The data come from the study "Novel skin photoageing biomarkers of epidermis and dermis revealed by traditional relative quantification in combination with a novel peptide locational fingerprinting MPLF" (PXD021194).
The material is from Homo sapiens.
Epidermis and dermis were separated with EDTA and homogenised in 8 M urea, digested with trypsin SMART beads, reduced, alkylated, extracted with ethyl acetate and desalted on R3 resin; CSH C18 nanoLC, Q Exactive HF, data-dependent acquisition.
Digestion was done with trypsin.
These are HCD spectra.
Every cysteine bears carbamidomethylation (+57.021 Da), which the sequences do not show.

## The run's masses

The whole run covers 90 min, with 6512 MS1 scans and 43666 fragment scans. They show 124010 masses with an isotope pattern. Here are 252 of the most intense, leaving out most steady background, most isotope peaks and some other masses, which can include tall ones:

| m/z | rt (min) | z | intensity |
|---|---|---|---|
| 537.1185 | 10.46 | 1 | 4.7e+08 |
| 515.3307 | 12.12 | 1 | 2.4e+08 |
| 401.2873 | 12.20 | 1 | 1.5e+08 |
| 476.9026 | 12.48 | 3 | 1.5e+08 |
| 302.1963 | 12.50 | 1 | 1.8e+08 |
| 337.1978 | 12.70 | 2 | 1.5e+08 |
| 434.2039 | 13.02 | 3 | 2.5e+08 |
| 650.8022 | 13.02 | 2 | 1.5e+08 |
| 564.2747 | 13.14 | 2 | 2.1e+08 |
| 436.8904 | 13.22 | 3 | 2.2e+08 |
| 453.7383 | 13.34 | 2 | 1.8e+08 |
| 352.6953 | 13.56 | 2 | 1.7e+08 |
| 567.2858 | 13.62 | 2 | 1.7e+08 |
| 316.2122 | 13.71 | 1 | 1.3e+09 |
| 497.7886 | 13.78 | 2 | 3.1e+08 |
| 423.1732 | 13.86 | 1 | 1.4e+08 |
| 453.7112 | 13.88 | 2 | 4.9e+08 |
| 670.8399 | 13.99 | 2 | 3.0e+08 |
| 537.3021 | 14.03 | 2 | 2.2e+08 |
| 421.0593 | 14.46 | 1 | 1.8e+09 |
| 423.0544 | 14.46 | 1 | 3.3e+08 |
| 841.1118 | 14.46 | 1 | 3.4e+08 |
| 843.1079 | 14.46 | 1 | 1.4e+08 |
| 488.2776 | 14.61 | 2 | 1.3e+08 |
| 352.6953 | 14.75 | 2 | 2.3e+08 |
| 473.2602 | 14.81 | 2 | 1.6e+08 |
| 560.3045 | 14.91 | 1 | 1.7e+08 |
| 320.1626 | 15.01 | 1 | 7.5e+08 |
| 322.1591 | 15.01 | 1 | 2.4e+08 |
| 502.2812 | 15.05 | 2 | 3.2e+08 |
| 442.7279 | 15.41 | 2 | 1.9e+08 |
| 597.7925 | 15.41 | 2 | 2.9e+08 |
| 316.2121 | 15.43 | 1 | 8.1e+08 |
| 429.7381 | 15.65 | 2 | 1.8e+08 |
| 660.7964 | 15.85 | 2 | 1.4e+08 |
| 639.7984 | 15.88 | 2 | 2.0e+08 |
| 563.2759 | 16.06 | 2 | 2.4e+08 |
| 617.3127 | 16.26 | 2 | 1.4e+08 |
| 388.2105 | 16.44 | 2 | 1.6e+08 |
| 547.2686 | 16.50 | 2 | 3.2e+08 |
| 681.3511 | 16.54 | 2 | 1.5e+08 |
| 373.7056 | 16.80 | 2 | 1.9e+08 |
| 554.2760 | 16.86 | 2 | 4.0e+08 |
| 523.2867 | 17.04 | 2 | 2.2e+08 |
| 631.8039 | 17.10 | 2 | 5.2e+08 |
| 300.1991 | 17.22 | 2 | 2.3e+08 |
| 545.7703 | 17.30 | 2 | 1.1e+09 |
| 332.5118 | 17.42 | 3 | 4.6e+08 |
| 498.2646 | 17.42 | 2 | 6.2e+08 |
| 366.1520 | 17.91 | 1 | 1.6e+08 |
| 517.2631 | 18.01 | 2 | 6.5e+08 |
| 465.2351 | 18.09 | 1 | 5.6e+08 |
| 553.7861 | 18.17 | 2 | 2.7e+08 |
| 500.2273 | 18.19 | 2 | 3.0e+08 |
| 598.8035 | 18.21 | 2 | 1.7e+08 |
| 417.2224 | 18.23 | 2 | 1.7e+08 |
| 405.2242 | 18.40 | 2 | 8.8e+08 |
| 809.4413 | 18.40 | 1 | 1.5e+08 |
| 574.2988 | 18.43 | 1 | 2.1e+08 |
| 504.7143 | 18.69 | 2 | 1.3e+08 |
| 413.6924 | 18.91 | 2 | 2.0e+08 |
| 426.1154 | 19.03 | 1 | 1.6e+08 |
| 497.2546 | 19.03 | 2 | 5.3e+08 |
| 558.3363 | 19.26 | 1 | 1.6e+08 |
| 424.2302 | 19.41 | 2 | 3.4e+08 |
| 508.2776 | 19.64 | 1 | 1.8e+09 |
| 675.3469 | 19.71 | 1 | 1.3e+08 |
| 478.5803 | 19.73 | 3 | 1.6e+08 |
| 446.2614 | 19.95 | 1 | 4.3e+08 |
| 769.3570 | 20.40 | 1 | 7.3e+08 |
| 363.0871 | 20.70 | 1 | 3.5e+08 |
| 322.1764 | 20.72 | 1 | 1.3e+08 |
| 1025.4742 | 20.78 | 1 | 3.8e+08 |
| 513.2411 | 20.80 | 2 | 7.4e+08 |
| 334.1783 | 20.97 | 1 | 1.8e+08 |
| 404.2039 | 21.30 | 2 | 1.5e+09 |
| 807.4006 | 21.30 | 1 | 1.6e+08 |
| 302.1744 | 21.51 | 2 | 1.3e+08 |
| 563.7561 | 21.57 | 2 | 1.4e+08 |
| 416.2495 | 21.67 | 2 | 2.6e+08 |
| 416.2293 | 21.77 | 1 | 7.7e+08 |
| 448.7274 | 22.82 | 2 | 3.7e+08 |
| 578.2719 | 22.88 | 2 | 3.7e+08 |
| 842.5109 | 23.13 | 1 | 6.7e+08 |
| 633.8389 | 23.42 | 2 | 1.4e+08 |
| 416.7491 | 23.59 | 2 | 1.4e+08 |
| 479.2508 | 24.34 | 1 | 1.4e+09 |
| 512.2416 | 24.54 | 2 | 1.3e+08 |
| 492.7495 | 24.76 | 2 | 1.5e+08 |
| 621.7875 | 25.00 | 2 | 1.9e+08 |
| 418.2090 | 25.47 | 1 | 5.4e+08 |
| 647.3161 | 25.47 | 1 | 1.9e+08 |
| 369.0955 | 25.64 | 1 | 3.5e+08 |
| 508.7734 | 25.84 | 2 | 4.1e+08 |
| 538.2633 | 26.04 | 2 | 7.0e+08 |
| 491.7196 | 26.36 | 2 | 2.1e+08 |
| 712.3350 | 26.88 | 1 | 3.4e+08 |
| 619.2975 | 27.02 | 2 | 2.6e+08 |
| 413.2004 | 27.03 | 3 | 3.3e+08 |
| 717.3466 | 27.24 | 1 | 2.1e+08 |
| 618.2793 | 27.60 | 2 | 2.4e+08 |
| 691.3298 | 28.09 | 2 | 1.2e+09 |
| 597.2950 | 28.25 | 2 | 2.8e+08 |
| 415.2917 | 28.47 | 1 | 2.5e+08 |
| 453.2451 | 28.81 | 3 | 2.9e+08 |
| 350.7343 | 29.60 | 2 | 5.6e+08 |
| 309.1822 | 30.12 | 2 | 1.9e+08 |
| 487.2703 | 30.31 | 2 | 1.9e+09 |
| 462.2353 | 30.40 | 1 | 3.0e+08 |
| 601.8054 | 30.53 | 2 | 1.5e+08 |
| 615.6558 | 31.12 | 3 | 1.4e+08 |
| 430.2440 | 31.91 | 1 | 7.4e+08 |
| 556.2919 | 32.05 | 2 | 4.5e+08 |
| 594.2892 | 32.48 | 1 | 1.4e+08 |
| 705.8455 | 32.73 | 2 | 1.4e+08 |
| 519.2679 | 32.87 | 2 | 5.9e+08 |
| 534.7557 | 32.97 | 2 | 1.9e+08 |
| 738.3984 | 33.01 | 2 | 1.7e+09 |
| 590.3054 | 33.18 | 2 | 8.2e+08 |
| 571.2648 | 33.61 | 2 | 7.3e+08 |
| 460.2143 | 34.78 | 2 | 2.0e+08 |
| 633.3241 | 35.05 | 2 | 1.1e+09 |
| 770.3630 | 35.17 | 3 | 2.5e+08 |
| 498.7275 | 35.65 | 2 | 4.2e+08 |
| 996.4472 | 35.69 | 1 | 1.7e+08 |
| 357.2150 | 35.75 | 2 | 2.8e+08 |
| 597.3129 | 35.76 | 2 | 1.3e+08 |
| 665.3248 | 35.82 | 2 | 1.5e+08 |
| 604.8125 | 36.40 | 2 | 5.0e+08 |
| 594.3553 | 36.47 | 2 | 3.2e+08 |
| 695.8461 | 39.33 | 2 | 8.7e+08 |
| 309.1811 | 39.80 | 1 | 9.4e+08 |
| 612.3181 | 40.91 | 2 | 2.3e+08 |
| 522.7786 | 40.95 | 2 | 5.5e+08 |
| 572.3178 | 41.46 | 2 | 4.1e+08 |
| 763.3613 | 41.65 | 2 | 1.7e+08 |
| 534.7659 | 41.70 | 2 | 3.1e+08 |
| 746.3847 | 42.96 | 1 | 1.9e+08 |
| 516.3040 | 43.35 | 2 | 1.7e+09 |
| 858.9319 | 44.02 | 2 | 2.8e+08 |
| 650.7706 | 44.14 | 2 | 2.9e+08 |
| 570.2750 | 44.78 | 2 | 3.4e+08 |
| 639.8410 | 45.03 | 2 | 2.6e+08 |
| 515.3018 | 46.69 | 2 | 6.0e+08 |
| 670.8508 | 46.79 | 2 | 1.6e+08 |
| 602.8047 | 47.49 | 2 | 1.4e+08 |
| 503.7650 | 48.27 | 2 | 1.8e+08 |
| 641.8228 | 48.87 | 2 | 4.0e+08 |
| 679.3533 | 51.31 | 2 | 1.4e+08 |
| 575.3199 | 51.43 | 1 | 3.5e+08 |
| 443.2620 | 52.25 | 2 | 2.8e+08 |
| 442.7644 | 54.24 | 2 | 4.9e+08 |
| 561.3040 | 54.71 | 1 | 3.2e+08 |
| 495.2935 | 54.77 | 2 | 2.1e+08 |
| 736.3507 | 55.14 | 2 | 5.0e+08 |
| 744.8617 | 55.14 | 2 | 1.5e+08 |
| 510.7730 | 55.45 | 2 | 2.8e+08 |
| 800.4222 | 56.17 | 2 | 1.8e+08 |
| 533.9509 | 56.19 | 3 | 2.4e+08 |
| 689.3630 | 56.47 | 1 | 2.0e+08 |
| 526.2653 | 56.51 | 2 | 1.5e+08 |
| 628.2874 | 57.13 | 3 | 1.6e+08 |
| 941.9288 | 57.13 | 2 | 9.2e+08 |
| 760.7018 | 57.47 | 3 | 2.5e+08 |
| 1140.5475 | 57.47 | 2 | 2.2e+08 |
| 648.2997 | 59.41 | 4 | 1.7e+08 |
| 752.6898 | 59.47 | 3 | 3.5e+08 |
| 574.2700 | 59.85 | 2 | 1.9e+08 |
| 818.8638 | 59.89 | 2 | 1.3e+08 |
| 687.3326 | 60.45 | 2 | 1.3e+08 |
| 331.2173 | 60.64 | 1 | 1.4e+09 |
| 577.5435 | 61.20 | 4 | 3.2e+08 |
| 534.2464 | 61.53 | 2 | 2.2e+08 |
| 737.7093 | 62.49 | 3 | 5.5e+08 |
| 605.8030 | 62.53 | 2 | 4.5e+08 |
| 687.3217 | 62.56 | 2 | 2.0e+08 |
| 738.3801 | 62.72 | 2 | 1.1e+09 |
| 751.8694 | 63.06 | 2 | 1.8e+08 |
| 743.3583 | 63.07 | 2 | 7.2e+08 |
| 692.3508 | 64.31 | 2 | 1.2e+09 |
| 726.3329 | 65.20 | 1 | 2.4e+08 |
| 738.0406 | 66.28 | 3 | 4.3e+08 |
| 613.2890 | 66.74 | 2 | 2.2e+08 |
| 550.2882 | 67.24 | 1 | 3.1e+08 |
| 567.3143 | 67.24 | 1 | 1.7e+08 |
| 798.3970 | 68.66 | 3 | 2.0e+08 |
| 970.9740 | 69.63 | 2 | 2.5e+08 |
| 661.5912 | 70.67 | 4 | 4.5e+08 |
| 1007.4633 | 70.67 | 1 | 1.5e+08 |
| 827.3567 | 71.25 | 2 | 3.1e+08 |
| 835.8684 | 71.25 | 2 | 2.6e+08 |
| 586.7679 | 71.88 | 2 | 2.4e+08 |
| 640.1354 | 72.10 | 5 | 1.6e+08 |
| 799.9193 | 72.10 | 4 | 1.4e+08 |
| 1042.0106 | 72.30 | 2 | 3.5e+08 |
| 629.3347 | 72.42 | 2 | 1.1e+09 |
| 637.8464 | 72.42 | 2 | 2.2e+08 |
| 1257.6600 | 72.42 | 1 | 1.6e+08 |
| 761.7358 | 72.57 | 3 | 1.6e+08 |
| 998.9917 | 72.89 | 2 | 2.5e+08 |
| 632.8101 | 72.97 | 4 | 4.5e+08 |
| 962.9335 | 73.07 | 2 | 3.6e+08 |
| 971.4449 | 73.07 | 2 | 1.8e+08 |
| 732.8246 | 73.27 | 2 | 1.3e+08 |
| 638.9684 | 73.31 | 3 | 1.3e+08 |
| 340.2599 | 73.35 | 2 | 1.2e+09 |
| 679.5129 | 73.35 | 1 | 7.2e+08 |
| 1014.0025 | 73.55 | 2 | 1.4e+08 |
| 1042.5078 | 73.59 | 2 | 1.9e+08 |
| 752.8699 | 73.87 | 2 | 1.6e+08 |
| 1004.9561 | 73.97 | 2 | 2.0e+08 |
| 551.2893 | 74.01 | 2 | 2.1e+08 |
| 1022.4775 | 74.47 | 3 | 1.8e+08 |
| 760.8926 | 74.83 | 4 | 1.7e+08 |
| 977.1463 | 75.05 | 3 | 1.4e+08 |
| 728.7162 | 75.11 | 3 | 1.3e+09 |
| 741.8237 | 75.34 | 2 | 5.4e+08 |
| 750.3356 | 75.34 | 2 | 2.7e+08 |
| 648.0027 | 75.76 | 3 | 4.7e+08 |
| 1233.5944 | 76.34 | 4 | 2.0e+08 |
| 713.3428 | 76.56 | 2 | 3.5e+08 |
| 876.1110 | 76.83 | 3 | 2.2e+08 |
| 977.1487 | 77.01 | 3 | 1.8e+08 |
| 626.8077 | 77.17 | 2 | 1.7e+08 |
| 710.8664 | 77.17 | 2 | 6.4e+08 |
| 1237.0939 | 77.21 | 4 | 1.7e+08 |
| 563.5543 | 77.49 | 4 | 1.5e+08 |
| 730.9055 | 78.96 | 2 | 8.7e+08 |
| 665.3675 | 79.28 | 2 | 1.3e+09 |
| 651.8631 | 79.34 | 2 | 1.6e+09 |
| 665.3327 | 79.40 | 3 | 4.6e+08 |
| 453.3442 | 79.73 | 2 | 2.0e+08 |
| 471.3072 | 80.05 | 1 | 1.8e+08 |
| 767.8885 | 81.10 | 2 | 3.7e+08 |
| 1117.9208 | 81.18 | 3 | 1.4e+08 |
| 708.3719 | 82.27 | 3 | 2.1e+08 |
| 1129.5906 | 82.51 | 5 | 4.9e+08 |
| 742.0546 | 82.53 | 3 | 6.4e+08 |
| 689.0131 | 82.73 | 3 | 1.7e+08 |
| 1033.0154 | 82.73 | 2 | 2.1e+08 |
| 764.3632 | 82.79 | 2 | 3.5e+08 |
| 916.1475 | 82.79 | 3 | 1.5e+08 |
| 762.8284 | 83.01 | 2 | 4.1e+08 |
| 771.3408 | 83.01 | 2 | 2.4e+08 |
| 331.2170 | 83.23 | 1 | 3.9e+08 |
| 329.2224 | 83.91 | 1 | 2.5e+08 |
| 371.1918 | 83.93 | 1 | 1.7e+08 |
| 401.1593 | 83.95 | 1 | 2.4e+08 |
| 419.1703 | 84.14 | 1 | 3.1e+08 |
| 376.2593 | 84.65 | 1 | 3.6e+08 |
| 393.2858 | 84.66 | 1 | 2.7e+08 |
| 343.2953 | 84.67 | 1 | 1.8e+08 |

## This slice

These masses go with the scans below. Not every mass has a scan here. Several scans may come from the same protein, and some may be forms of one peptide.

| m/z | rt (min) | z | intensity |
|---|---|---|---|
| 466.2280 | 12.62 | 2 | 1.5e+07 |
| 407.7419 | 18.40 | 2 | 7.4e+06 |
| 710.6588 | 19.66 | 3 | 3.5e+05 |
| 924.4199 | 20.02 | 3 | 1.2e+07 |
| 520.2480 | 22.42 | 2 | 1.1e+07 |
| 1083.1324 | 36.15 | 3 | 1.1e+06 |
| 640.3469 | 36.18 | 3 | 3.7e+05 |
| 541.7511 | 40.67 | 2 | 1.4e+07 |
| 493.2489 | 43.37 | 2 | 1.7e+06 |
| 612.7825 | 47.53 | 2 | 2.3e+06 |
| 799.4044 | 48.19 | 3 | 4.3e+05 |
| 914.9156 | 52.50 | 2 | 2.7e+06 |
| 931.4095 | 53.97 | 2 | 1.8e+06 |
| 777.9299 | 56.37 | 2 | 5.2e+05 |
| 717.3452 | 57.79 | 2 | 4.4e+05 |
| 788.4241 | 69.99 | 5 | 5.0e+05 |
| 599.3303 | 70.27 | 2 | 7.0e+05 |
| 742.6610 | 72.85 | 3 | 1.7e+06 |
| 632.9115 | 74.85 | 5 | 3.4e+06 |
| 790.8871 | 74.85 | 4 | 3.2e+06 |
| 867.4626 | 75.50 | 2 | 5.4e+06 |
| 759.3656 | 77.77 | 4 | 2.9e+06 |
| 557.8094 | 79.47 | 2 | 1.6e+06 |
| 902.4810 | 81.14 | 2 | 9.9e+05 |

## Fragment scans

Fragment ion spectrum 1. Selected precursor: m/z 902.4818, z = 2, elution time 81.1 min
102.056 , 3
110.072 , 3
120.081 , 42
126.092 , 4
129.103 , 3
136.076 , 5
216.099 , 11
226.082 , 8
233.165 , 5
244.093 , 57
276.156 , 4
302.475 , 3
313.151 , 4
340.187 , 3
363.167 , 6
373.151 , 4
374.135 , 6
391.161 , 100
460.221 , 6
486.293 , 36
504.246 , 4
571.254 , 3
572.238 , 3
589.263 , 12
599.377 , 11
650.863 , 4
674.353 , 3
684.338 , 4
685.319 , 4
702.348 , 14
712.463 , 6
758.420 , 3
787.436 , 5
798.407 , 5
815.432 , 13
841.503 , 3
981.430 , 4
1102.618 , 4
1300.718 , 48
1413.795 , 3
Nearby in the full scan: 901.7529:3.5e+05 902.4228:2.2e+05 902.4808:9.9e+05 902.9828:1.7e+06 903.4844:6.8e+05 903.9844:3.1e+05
Match: NEFIPTNFEILPLEK
How sure: 99%
Identified fragments: 102.056 E immonium | 120.081 F immonium | 129.103 y1-H2O | 216.099 a2 | 226.082 b2-H2O | 244.093 b2 | 276.156 y2 | 313.151 internal-PTN | 340.187 internal-PLE | 363.167 a3 | 373.151 b3-H2O | 374.135 b3-NH3 | 391.161 b3 | 460.221 internal-PTNF | 486.293 y4 | 504.246 b4 | 589.263 internal-PTNFE | 599.377 y5 | 650.863 y11++ | 674.353 a6 | 684.338 b6-H2O | 685.319 b6-NH3 | 702.348 b6 | 712.463 y6 | 841.503 y7 | 1102.618 y9 | 1300.718 y11 | 1413.795 y12

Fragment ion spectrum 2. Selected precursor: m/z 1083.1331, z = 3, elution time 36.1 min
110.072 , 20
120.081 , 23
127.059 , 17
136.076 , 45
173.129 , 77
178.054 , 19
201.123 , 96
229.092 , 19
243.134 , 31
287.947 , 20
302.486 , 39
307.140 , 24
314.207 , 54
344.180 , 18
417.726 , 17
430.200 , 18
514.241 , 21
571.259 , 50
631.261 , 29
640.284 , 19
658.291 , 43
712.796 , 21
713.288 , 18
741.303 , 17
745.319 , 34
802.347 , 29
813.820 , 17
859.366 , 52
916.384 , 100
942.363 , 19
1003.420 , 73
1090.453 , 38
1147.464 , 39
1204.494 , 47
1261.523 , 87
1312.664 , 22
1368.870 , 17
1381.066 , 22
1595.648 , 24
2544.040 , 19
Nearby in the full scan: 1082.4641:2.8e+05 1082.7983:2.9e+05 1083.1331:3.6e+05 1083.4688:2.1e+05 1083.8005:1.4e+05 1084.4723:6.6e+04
Match: TVYFAEEVQCEGNSFHKSCFLCM[Oxidation]VCK via the M+1 peak
How sure: 45%
Close rivals: TVYFAEEVQ[Deamidated]CEGNSFHKSCFLCM[Oxidation]VCK (5%)
Identified fragments (first sequence): 110.072 H immonium | 120.081 F immonium | 136.076 Y immonium | 173.129 a2 | 201.123 b2 | 307.140 y2 | 713.288 y5 | 1090.453 y17++

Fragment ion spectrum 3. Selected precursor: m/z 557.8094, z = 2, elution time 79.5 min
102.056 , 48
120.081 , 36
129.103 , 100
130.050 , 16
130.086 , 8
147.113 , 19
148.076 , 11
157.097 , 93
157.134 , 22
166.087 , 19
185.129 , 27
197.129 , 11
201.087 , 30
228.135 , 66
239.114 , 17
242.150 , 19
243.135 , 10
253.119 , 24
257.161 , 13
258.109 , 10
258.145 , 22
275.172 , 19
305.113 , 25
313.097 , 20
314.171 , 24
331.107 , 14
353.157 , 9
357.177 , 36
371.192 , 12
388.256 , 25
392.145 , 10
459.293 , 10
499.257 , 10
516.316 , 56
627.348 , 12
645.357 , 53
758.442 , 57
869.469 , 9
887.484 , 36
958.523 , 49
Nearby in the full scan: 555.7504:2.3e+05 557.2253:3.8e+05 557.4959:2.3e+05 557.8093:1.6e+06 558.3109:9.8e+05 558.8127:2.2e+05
Match: [Carbamyl]-LAELEGALQK
How sure: 90%
Identified fragments: 102.056 E immonium | 129.103 a1 | 130.086 y1-NH3 | 147.113 y1 | 157.097 b1 | 157.134 internal-AL-CO | 185.129 internal-AL | 201.087 internal-AE | 228.135 b2 | 242.150 internal-LQ | 243.135 internal-EL | 257.161 y2-H2O | 258.109 internal-EGA | 258.145 y2-NH3 | 275.172 y2 | 314.171 internal-AEL | 357.177 b3 | 371.192 internal-LEGA | 388.256 y3 | 459.293 y4 | 516.316 y5 | 627.348 y6-H2O | 645.357 y6 | 758.442 y7 | 869.469 y8-H2O | 887.484 y8 | 958.523 y9

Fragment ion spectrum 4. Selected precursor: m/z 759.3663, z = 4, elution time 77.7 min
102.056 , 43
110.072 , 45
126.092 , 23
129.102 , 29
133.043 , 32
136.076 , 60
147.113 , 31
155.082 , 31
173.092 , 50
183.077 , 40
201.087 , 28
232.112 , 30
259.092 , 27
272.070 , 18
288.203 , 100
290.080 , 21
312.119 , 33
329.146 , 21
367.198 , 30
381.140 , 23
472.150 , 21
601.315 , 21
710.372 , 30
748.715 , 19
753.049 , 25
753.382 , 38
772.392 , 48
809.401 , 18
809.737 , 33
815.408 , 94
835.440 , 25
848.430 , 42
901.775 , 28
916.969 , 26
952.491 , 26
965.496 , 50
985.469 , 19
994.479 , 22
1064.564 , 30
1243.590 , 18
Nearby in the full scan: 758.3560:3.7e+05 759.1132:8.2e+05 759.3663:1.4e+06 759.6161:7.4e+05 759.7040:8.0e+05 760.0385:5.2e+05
Match: EAECVEADSGRLASELNHVQEVLEGYK via the M+2 peak
How sure: 90%
Identified fragments: 102.056 a1 | 110.072 H immonium | 129.102 y1-H2O | 133.043 C(cam) immonium | 136.076 Y immonium | 147.113 y1 | 173.092 a2 | 183.077 b2-H2O | 201.087 b2 | 272.070 internal-EC-H2O | 290.080 internal-EC | 312.119 b3-H2O | 367.198 y3 | 472.150 b4-H2O | 601.315 y10++ | 710.372 y19+++ | 748.715 y20+++ | 772.392 y21+++ | 815.408 y22+++ | 848.430 y23+++ | 901.775 y24+++ | 965.496 y8 | 1064.564 y9

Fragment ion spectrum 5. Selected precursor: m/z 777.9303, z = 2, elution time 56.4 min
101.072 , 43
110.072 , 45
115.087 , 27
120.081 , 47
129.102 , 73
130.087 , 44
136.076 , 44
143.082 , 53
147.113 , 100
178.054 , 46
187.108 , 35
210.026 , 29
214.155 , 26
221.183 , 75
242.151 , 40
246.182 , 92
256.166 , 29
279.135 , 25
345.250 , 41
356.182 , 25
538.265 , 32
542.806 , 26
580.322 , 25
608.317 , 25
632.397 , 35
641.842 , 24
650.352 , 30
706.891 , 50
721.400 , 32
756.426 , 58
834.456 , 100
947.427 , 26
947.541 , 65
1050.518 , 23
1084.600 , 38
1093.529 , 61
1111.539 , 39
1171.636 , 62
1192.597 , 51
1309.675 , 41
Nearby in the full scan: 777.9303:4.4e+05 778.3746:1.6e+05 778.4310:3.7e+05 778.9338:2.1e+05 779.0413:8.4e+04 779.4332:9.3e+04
Match: [Carbamyl]-VLQSHISDTSVVVK
How sure: 85%
Identified fragments: 101.072 Q immonium | 110.072 H immonium | 115.087 a1 | 129.102 y1-H2O | 130.087 y1-NH3 | 143.082 b1 | 147.113 y1 | 187.108 internal-SV | 214.155 internal-LQ-CO | 242.151 internal-LQ | 246.182 y2 | 256.166 b2 | 345.250 y3 | 542.806 y10++ | 580.322 a5 | 608.317 b5 | 632.397 y6 | 641.842 y12-NH3++ | 650.352 y12++ | 706.891 y13++ | 721.400 b6 | 834.456 y8 | 947.541 y9 | 1084.600 y10 | 1093.529 b10-H2O | 1111.539 b10 | 1171.636 y11 | 1192.597 b11-H2O | 1309.675 b12

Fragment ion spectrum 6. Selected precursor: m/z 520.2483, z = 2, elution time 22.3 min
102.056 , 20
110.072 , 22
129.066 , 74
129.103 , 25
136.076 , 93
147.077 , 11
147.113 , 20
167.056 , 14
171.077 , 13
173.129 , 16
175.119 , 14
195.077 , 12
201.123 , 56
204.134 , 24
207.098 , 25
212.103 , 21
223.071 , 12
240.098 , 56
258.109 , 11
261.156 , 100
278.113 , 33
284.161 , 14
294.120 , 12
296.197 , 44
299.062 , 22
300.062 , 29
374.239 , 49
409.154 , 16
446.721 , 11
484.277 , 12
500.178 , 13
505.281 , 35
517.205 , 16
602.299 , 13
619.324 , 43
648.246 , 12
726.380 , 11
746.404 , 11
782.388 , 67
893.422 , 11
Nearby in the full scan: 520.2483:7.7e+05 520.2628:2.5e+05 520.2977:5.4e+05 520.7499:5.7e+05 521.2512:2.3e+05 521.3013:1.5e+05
Match: EQYNMLGGK
How sure: 99%
Identified fragments: 102.056 a1 | 129.103 y1-H2O | 136.076 Y immonium | 147.113 y1 | 204.134 y2 | 240.098 b2-H2O | 258.109 b2 | 261.156 y3 | 278.113 internal-YN | 374.239 y4 | 409.154 internal-YNM | 505.281 y5 | 517.205 b4-H2O | 602.299 y6-NH3 | 619.324 y6 | 648.246 b5-H2O | 782.388 y7 | 893.422 y8-NH3

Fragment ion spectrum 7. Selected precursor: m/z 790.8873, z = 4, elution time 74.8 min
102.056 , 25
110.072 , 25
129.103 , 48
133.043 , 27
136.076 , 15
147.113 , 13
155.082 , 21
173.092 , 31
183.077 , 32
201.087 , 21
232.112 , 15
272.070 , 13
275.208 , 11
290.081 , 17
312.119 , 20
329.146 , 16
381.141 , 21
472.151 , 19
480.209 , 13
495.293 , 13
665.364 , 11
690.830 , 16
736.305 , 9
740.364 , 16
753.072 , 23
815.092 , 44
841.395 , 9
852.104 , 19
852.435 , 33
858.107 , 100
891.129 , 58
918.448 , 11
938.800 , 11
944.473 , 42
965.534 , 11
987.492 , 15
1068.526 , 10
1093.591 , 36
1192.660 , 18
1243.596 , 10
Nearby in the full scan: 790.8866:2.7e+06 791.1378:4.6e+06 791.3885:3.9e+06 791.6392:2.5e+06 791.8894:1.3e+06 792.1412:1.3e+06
Match: EAECVEADSGRLASELNHVQEVLEGYKK
How sure: 90%
Identified fragments: 102.056 a1 | 110.072 H immonium | 129.103 y1-H2O | 133.043 C(cam) immonium | 136.076 Y immonium | 147.113 y1 | 173.092 a2 | 183.077 b2-H2O | 201.087 b2 | 272.070 internal-EC-H2O | 275.208 y2 | 290.081 internal-EC | 312.119 b3-H2O | 472.151 b4-H2O | 495.293 y4 | 665.364 y11++ | 753.072 y20+++ | 815.092 y22+++ | 858.107 y23+++ | 891.129 y24+++ | 944.473 y25+++ | 965.534 y8 | 987.492 y26+++ | 1093.591 y9 | 1192.660 y10

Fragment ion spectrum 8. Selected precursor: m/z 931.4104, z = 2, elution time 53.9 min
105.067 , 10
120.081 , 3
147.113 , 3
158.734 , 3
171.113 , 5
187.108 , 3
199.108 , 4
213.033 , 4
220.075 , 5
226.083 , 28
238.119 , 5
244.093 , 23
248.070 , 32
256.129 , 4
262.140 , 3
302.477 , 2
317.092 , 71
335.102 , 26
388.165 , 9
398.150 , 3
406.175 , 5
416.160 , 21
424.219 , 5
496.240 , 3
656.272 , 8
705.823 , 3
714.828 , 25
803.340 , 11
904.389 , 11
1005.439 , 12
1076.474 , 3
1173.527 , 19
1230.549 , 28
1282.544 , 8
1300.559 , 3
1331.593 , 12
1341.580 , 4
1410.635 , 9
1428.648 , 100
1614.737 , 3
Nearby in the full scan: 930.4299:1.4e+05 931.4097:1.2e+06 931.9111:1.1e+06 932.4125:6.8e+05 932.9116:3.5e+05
Match: SCSVPTGPATTFCSFDK
How sure: 99%
Identified fragments: 120.081 F immonium | 147.113 y1 | 171.113 internal-PT-CO | 187.108 internal-SV | 199.108 internal-PT | 220.075 a2 | 238.119 internal-PTG-H2O | 248.070 b2 | 256.129 internal-PTG | 262.140 y2 | 317.092 b3-H2O | 335.102 b3 | 416.160 b4-H2O | 424.219 internal-PTGPA | 496.240 y4 | 656.272 y5 | 705.823 y13-H2O++ | 714.828 y13++ | 803.340 y6 | 904.389 y7 | 1005.439 y8 | 1076.474 y9 | 1173.527 y10 | 1230.549 y11 | 1331.593 y12 | 1410.635 y13-H2O | 1428.648 y13 | 1614.737 y15

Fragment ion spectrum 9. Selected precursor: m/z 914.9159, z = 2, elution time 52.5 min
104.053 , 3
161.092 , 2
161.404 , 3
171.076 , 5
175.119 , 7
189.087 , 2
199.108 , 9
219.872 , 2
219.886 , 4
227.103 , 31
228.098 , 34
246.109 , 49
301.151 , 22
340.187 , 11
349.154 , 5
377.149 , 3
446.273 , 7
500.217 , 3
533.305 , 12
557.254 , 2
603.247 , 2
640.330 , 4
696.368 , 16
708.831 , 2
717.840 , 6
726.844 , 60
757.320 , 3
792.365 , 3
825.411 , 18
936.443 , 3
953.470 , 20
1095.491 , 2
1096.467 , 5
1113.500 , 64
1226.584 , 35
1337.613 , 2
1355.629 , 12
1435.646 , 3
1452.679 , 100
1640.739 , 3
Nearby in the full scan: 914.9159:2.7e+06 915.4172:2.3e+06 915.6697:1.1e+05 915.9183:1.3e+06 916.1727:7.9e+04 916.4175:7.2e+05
Match: TSGMPEICQEYSGTLR
How sure: 99%
Identified fragments: 104.053 M immonium | 161.092 a2 | 171.076 b2-H2O | 175.119 y1 | 189.087 b2 | 199.108 internal-PE-CO | 227.103 internal-PE | 228.098 b3-H2O | 246.109 b3 | 340.187 internal-PEI | 349.154 a4 | 377.149 b4 | 446.273 y4 | 500.217 internal-PEIC | 533.305 y5 | 557.254 y9++ | 603.247 b6 | 696.368 y6 | 717.840 y12-H2O++ | 726.844 y12++ | 757.320 internal-PEICQE | 792.365 y13++ | 825.411 y7 | 936.443 y8-NH3 | 953.470 y8 | 1095.491 y9-H2O | 1096.467 y9-NH3 | 1113.500 y9 | 1226.584 y10 | 1337.613 y11-H2O | 1355.629 y11 | 1435.646 y12-NH3 | 1452.679 y12 | 1640.739 y14

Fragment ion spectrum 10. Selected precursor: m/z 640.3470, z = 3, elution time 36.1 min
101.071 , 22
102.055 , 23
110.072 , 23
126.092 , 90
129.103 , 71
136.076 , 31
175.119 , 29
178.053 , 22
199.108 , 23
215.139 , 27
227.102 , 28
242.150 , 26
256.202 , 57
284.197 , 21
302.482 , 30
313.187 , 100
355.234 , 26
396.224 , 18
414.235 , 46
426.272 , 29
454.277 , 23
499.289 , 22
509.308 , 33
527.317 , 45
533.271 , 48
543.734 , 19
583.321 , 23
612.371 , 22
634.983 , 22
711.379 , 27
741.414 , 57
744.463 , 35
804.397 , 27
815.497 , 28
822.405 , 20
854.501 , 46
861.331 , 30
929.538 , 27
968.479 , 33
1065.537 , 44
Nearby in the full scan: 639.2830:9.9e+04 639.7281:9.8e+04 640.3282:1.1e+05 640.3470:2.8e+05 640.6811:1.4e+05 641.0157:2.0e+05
Match: KEQLLELPEQQEGHLK
How sure: 99%
Identified fragments: 101.071 Q immonium | 102.055 E immonium | 110.072 H immonium | 129.103 y1-H2O | 355.234 internal-QLL | 454.277 y4 | 499.289 b4 | 533.271 y9++ | 583.321 y5 | 612.371 b5 | 711.379 y6 | 741.414 b6 | 822.405 y7-NH3 | 854.501 b7 | 968.479 y8 | 1065.537 y9

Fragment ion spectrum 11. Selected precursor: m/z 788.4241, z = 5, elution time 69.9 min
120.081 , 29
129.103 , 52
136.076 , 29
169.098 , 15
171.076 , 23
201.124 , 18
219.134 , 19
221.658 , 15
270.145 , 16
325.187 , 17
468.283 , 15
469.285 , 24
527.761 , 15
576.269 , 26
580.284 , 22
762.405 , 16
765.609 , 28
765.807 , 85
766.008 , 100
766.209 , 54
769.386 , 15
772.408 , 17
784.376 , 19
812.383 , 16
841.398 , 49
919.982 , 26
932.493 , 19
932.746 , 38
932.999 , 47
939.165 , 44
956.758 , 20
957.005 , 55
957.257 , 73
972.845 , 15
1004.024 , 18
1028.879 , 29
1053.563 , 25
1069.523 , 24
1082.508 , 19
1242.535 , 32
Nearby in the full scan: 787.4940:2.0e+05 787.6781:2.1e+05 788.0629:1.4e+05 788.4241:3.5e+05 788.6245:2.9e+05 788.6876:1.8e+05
Match: IPGGLSEAKPATPEIQEIVDKVKPQLEEKTNETYGK via the M+1 peak
How sure: 60%
Identified fragments: 129.103 y1-H2O | 136.076 Y immonium | 270.145 internal-PAT | 325.187 b4 | 765.609 y35^5 | 765.807 y35^5 13C | 766.008 y35^5 13C2 | 766.209 y35^5 13C3 | 812.383 y7 | 939.165 y24+++ | 972.845 y25+++ | 1004.024 y17++ | 1028.879 y27+++ | 1053.563 y18++ | 1069.523 y9

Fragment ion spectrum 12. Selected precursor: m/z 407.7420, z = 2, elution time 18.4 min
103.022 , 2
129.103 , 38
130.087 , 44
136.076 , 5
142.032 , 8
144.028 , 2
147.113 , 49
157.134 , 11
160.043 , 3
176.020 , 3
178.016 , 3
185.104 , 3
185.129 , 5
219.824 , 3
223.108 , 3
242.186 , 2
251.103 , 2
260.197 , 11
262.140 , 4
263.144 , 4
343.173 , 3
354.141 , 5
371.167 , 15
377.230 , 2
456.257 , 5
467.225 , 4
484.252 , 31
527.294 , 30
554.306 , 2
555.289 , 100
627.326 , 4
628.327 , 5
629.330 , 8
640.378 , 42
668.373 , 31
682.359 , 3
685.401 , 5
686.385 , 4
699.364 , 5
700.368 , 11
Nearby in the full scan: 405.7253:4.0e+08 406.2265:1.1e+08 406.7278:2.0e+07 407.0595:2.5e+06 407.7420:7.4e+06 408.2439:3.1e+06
Match: [Formyl]-RGEIAIK
How sure: 70%
Identified fragments: 129.103 y1-H2O | 130.087 y1-NH3 | 147.113 y1 | 157.134 internal-IA-CO | 185.104 b1 | 185.129 internal-IA | 242.186 y2-H2O | 260.197 y2 | 343.173 a3 | 354.141 b3-NH3 | 371.167 b3 | 456.257 a4 | 467.225 b4-NH3 | 484.252 b4 | 527.294 a5 | 555.289 b5 | 640.378 a6 | 668.373 b6

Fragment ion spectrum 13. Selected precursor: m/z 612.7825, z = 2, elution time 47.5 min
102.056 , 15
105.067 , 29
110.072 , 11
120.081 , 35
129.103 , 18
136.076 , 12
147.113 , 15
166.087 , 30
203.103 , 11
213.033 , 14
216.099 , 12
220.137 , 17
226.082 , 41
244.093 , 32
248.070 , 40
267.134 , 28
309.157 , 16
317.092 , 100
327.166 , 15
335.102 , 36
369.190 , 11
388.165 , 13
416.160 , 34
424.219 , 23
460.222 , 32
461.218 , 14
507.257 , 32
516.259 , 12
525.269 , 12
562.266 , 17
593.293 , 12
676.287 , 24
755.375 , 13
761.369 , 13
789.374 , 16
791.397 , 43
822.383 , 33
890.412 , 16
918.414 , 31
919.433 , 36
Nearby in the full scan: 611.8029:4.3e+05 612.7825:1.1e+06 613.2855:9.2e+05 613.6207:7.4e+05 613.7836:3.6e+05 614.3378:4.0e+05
Against scan 8, this peptide measures about 637.26 Da lighter. The peaks in common include scan 8's b2 and b3. Moved by the same mass: that scan's y6 to 166.087 (y1 here), y7 to 267.134 (y2 here), y11 to 593.293 (y6 here), y13 to 791.397 (y8 here).
Match: SCSVPTGPATTF
How sure: 99%
Identified fragments: 120.081 F immonium | 166.087 y1 | 248.070 b2 | 267.134 y2 | 317.092 b3-H2O | 327.166 internal-TGPA | 335.102 b3 | 416.160 b4-H2O | 424.219 internal-PTGPA | 525.269 internal-PTGPAT | 593.293 y6 | 791.397 y8

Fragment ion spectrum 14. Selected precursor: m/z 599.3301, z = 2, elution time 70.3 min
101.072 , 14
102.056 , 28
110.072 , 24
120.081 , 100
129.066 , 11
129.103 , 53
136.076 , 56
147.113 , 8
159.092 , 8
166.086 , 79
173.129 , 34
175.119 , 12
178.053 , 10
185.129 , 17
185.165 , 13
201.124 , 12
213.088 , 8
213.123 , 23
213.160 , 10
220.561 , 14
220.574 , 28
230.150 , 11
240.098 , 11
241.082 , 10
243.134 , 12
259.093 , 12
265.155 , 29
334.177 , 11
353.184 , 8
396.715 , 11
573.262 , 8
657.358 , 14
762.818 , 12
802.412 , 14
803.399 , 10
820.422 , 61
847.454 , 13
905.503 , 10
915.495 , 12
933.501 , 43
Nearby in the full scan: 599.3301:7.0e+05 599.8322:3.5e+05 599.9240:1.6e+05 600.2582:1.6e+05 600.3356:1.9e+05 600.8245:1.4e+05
Match: TKEQLGYIVF
How sure: 99%
Identified fragments: 101.072 Q immonium | 102.056 E immonium | 120.081 F immonium | 136.076 Y immonium | 166.086 y1 | 185.165 internal-IV-CO | 213.123 b2-NH3 | 213.160 internal-IV | 230.150 b2 | 265.155 y2 | 334.177 internal-LGY | 657.358 b6 | 802.412 b7-H2O | 803.399 b7-NH3 | 820.422 b7 | 915.495 b8-H2O | 933.501 b8

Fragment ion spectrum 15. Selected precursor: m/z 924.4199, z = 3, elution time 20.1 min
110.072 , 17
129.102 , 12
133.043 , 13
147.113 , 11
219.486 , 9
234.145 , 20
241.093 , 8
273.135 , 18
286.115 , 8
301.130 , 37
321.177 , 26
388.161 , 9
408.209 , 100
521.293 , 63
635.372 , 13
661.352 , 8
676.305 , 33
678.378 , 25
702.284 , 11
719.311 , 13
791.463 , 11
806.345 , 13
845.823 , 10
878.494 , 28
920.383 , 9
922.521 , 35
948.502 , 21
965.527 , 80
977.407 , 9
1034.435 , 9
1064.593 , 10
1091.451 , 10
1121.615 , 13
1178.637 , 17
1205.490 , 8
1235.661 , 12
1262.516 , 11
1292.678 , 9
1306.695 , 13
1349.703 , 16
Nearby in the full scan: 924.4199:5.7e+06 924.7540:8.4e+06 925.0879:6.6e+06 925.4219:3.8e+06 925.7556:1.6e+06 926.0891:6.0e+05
Match: none found

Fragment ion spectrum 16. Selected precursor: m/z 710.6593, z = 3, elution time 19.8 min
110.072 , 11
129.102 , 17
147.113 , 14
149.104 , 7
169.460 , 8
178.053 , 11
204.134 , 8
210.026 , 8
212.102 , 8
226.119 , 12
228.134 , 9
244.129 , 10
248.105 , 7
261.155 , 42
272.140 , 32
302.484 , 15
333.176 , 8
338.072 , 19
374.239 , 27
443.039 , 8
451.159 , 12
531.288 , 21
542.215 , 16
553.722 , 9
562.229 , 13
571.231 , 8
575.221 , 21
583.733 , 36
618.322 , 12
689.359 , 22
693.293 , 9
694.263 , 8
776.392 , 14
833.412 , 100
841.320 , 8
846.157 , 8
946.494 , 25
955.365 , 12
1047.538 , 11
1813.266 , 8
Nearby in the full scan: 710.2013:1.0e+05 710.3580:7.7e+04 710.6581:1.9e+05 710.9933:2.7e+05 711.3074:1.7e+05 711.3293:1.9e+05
Match: [Carbamyl]-SSSDHHFNQTIGSASPSTAR
How sure: 80%
Identified fragments: 110.072 H immonium | 531.288 y5 | 542.215 b9++ | 583.733 b10-H2O++ | 618.322 y6 | 689.359 y7 | 694.263 b6 | 776.392 y8 | 833.412 y9 | 841.320 b7 | 946.494 y10 | 955.365 b8 | 1047.538 y11

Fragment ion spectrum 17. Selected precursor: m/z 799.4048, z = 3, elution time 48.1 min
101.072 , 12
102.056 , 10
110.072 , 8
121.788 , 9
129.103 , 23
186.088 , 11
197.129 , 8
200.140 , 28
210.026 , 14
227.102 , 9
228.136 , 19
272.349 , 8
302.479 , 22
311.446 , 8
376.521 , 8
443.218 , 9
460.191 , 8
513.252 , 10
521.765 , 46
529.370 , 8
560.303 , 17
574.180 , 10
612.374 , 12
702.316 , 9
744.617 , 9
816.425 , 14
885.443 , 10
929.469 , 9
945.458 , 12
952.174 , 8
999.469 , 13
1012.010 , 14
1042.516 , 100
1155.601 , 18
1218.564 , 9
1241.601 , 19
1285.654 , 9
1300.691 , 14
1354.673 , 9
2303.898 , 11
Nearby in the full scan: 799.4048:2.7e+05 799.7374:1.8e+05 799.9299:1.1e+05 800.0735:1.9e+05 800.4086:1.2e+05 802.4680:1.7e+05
Match: NLEQEEKQLELPEQQEGQVK
How sure: 90%
Identified fragments: 101.072 Q immonium | 102.056 E immonium | 129.103 y1-H2O | 186.088 internal-GQ | 200.140 a2 | 227.102 internal-PE | 228.136 b2 | 513.252 y9-NH3++ | 521.765 y9++ | 560.303 y5 | 816.425 y7 | 945.458 y8 | 999.469 b8 | 1012.010 y17-NH3++ | 1042.516 y9 | 1155.601 y10 | 1241.601 b10 | 1354.673 b11

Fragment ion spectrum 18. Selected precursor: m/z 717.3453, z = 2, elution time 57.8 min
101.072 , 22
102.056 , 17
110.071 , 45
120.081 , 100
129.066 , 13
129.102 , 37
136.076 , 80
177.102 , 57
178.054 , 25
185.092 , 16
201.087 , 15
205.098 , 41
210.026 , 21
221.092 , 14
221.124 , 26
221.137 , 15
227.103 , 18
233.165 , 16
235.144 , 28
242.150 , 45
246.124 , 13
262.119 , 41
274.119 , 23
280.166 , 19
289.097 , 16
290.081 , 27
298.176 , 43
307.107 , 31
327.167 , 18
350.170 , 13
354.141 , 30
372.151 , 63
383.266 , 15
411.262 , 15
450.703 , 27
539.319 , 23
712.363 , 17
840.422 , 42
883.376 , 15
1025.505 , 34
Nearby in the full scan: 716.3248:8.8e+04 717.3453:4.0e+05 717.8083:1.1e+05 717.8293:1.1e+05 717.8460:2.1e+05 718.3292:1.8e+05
Match: GFGFGQGAGALVHSE
How sure: 90%
Identified fragments: 101.072 Q immonium | 102.056 E immonium | 110.071 H immonium | 120.081 F immonium | 177.102 a2 | 205.098 b2 | 242.150 internal-GAL | 262.119 b3 | 354.141 y3-H2O | 372.151 y3 | 712.363 y7 | 840.422 y9 | 1025.505 y11

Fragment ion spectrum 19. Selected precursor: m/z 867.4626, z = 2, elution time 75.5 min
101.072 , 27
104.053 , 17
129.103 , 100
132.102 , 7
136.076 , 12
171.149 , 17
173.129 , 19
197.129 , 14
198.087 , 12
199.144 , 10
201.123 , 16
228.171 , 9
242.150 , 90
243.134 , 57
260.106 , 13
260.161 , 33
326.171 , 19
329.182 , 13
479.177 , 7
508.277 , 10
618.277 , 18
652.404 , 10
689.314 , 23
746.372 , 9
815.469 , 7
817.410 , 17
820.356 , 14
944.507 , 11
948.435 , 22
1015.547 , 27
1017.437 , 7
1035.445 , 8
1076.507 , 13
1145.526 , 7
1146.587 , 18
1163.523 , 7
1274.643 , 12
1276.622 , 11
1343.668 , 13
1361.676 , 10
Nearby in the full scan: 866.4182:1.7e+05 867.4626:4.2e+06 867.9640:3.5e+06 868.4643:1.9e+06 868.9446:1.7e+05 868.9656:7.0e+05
Match: VVKPLDYEAMQSLQL
How sure: 99%
Identified fragments: 101.072 Q immonium | 104.053 M immonium | 132.102 y1 | 136.076 Y immonium | 171.149 a2 | 199.144 b2 | 242.150 y2-H2O | 243.134 y2-NH3 | 260.161 y2 | 326.171 internal-PLD | 329.182 internal-QSL | 479.177 internal-DYEA | 508.277 b9++ | 618.277 internal-PLDYE | 652.404 b6 | 689.314 internal-PLDYEA | 815.469 b7 | 944.507 b8 | 1015.547 b9 | 1146.587 b10 | 1274.643 b11 | 1343.668 b12-H2O | 1361.676 b12

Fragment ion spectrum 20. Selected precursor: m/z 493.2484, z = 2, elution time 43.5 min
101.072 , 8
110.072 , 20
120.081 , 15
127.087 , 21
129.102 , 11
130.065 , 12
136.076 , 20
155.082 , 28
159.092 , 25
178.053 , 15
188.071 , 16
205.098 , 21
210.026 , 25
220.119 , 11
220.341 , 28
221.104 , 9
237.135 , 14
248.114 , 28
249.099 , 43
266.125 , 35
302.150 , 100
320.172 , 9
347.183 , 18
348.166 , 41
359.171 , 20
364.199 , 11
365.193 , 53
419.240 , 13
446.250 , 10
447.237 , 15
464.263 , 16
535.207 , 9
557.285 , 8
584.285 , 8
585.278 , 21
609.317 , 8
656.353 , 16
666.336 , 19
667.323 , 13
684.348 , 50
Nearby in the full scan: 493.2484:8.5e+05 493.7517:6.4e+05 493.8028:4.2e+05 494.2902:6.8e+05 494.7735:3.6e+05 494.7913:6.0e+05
Match: QHVVYGPW
How sure: 99%
Identified fragments: 101.072 a1 | 110.072 H immonium | 127.087 internal-GP-CO | 136.076 Y immonium | 155.082 internal-GP | 159.092 W immonium | 205.098 y1 | 237.135 internal-HV | 248.114 b2-H2O | 249.099 b2-NH3 | 266.125 b2 | 302.150 y2 | 347.183 b3-H2O | 348.166 b3-NH3 | 359.171 y3 | 365.193 b3 | 446.250 b4-H2O | 447.237 b4-NH3 | 464.263 b4 | 609.317 b5-H2O | 656.353 a6 | 666.336 b6-H2O | 667.323 b6-NH3 | 684.348 b6

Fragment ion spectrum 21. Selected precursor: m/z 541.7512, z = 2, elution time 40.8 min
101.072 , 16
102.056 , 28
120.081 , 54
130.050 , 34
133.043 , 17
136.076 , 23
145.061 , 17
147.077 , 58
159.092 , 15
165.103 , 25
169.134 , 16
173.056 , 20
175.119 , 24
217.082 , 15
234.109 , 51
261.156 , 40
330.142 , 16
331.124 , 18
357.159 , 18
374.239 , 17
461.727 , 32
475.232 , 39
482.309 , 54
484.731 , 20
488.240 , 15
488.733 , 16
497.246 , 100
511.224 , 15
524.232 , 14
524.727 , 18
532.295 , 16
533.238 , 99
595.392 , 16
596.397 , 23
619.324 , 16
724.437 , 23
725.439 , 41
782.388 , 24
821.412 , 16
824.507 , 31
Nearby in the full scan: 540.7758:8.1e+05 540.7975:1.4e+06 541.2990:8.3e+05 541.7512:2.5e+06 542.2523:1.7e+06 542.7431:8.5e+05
Relative to scan 6, the neutral mass is about 43.01 Da heavier. Shared peaks include that scan's y3, y4, y6 and y7.
Match: [Carbamyl]-EQYNMLGGK
How sure: 70%
Identified fragments: 101.072 Q immonium | 102.056 E immonium | 136.076 Y immonium | 145.061 a1 | 173.056 b1 | 261.156 y3 | 374.239 y4 | 533.238 p-NH3++ | 619.324 y6 | 782.388 y7

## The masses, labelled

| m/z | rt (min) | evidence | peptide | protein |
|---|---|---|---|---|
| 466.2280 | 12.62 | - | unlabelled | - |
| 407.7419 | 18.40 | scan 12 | [Formyl]-RGEIAIK (uncertain) | - |
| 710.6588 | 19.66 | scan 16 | [Carbamyl]-SSSDHHFNQTIGSASPSTAR (uncertain) | DSG1, if the peptide is right |
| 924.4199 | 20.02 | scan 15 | unlabelled | - |
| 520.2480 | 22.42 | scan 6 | EQYNMLGGK | DSG1 |
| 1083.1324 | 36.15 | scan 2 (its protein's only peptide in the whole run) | TVYFAEEVQCEGNSFHKSCFLCM[Oxidation]VCK via the M+1 peak (only a guess) | CSRP1, if the peptide is right (rests on one peptide) |
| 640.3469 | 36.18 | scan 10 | KEQLLELPEQQEGHLK | IVL |
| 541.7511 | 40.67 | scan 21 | [Carbamyl]-EQYNMLGGK (uncertain) | DSG1, if the peptide is right |
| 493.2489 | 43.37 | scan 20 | QHVVYGPW | ECM1 |
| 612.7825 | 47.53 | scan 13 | SCSVPTGPATTF | KRTAP3-1 (or a close relative) |
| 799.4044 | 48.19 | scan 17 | NLEQEEKQLELPEQQEGQVK | IVL |
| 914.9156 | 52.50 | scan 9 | TSGMPEICQEYSGTLR | DSG1 |
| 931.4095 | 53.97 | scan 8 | SCSVPTGPATTFCSFDK | KRTAP3-1 (or a close relative) |
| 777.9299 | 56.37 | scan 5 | [Carbamyl]-VLQSHISDTSVVVK | KRT86 (or a close relative) |
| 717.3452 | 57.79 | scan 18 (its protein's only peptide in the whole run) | GFGFGQGAGALVHSE | CSRP1 (rests on one peptide) |
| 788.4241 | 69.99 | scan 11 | IPGGLSEAKPATPEIQEIVDKVKPQLEEKTNETYGK via the M+1 peak (uncertain) | CSTA, if the peptide is right |
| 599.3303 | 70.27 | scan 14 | TKEQLGYIVF | IDE |
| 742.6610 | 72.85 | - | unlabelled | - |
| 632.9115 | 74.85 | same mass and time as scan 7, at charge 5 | EAECVEADSGRLASELNHVQEVLEGYKK | KRT86 (or a close relative) |
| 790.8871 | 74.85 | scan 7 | EAECVEADSGRLASELNHVQEVLEGYKK | KRT86 (or a close relative) |
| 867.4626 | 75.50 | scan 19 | VVKPLDYEAMQSLQL | DSG1 |
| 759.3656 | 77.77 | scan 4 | EAECVEADSGRLASELNHVQEVLEGYK via the M+2 peak | KRT86 (or a close relative) |
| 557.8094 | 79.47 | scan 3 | [Carbamyl]-LAELEGALQK | KRT86 (or a close relative) |
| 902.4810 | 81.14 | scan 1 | NEFIPTNFEILPLEK | IDE |

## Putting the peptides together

- Scans 1 and 14: 2 peptides of Insulin-degrading enzyme (IDE, P14735). These scans cover residues 528-542 and 825-834 of its 1019 residues.
- Scans 3, 4, 5 and 7: 4 peptides of Keratin, type II cuticular Hb6 (KRT86, O43790). These scans cover residues 165-192, 249-262 and 368-377 of its 486 residues. Each could also come from a close relative.
- Scans 6, 9 and 19: 3 peptides of Desmoglein-1 (DSG1, Q02413). These scans cover residues 333-347, 451-459 and 662-677 of its 1049 residues. Scans 16 and 21 may belong here too.
- Scans 8 and 13: 2 peptides of Keratin-associated protein 3-1 (KRTAP3-1, Q9BYR8). These scans cover residues 8-24 of its 98 residues.
- Scans 10 and 17: 2 peptides of Involucrin (IVL, P07476). These scans cover residues 149-164 and 462-481 of its 585 residues.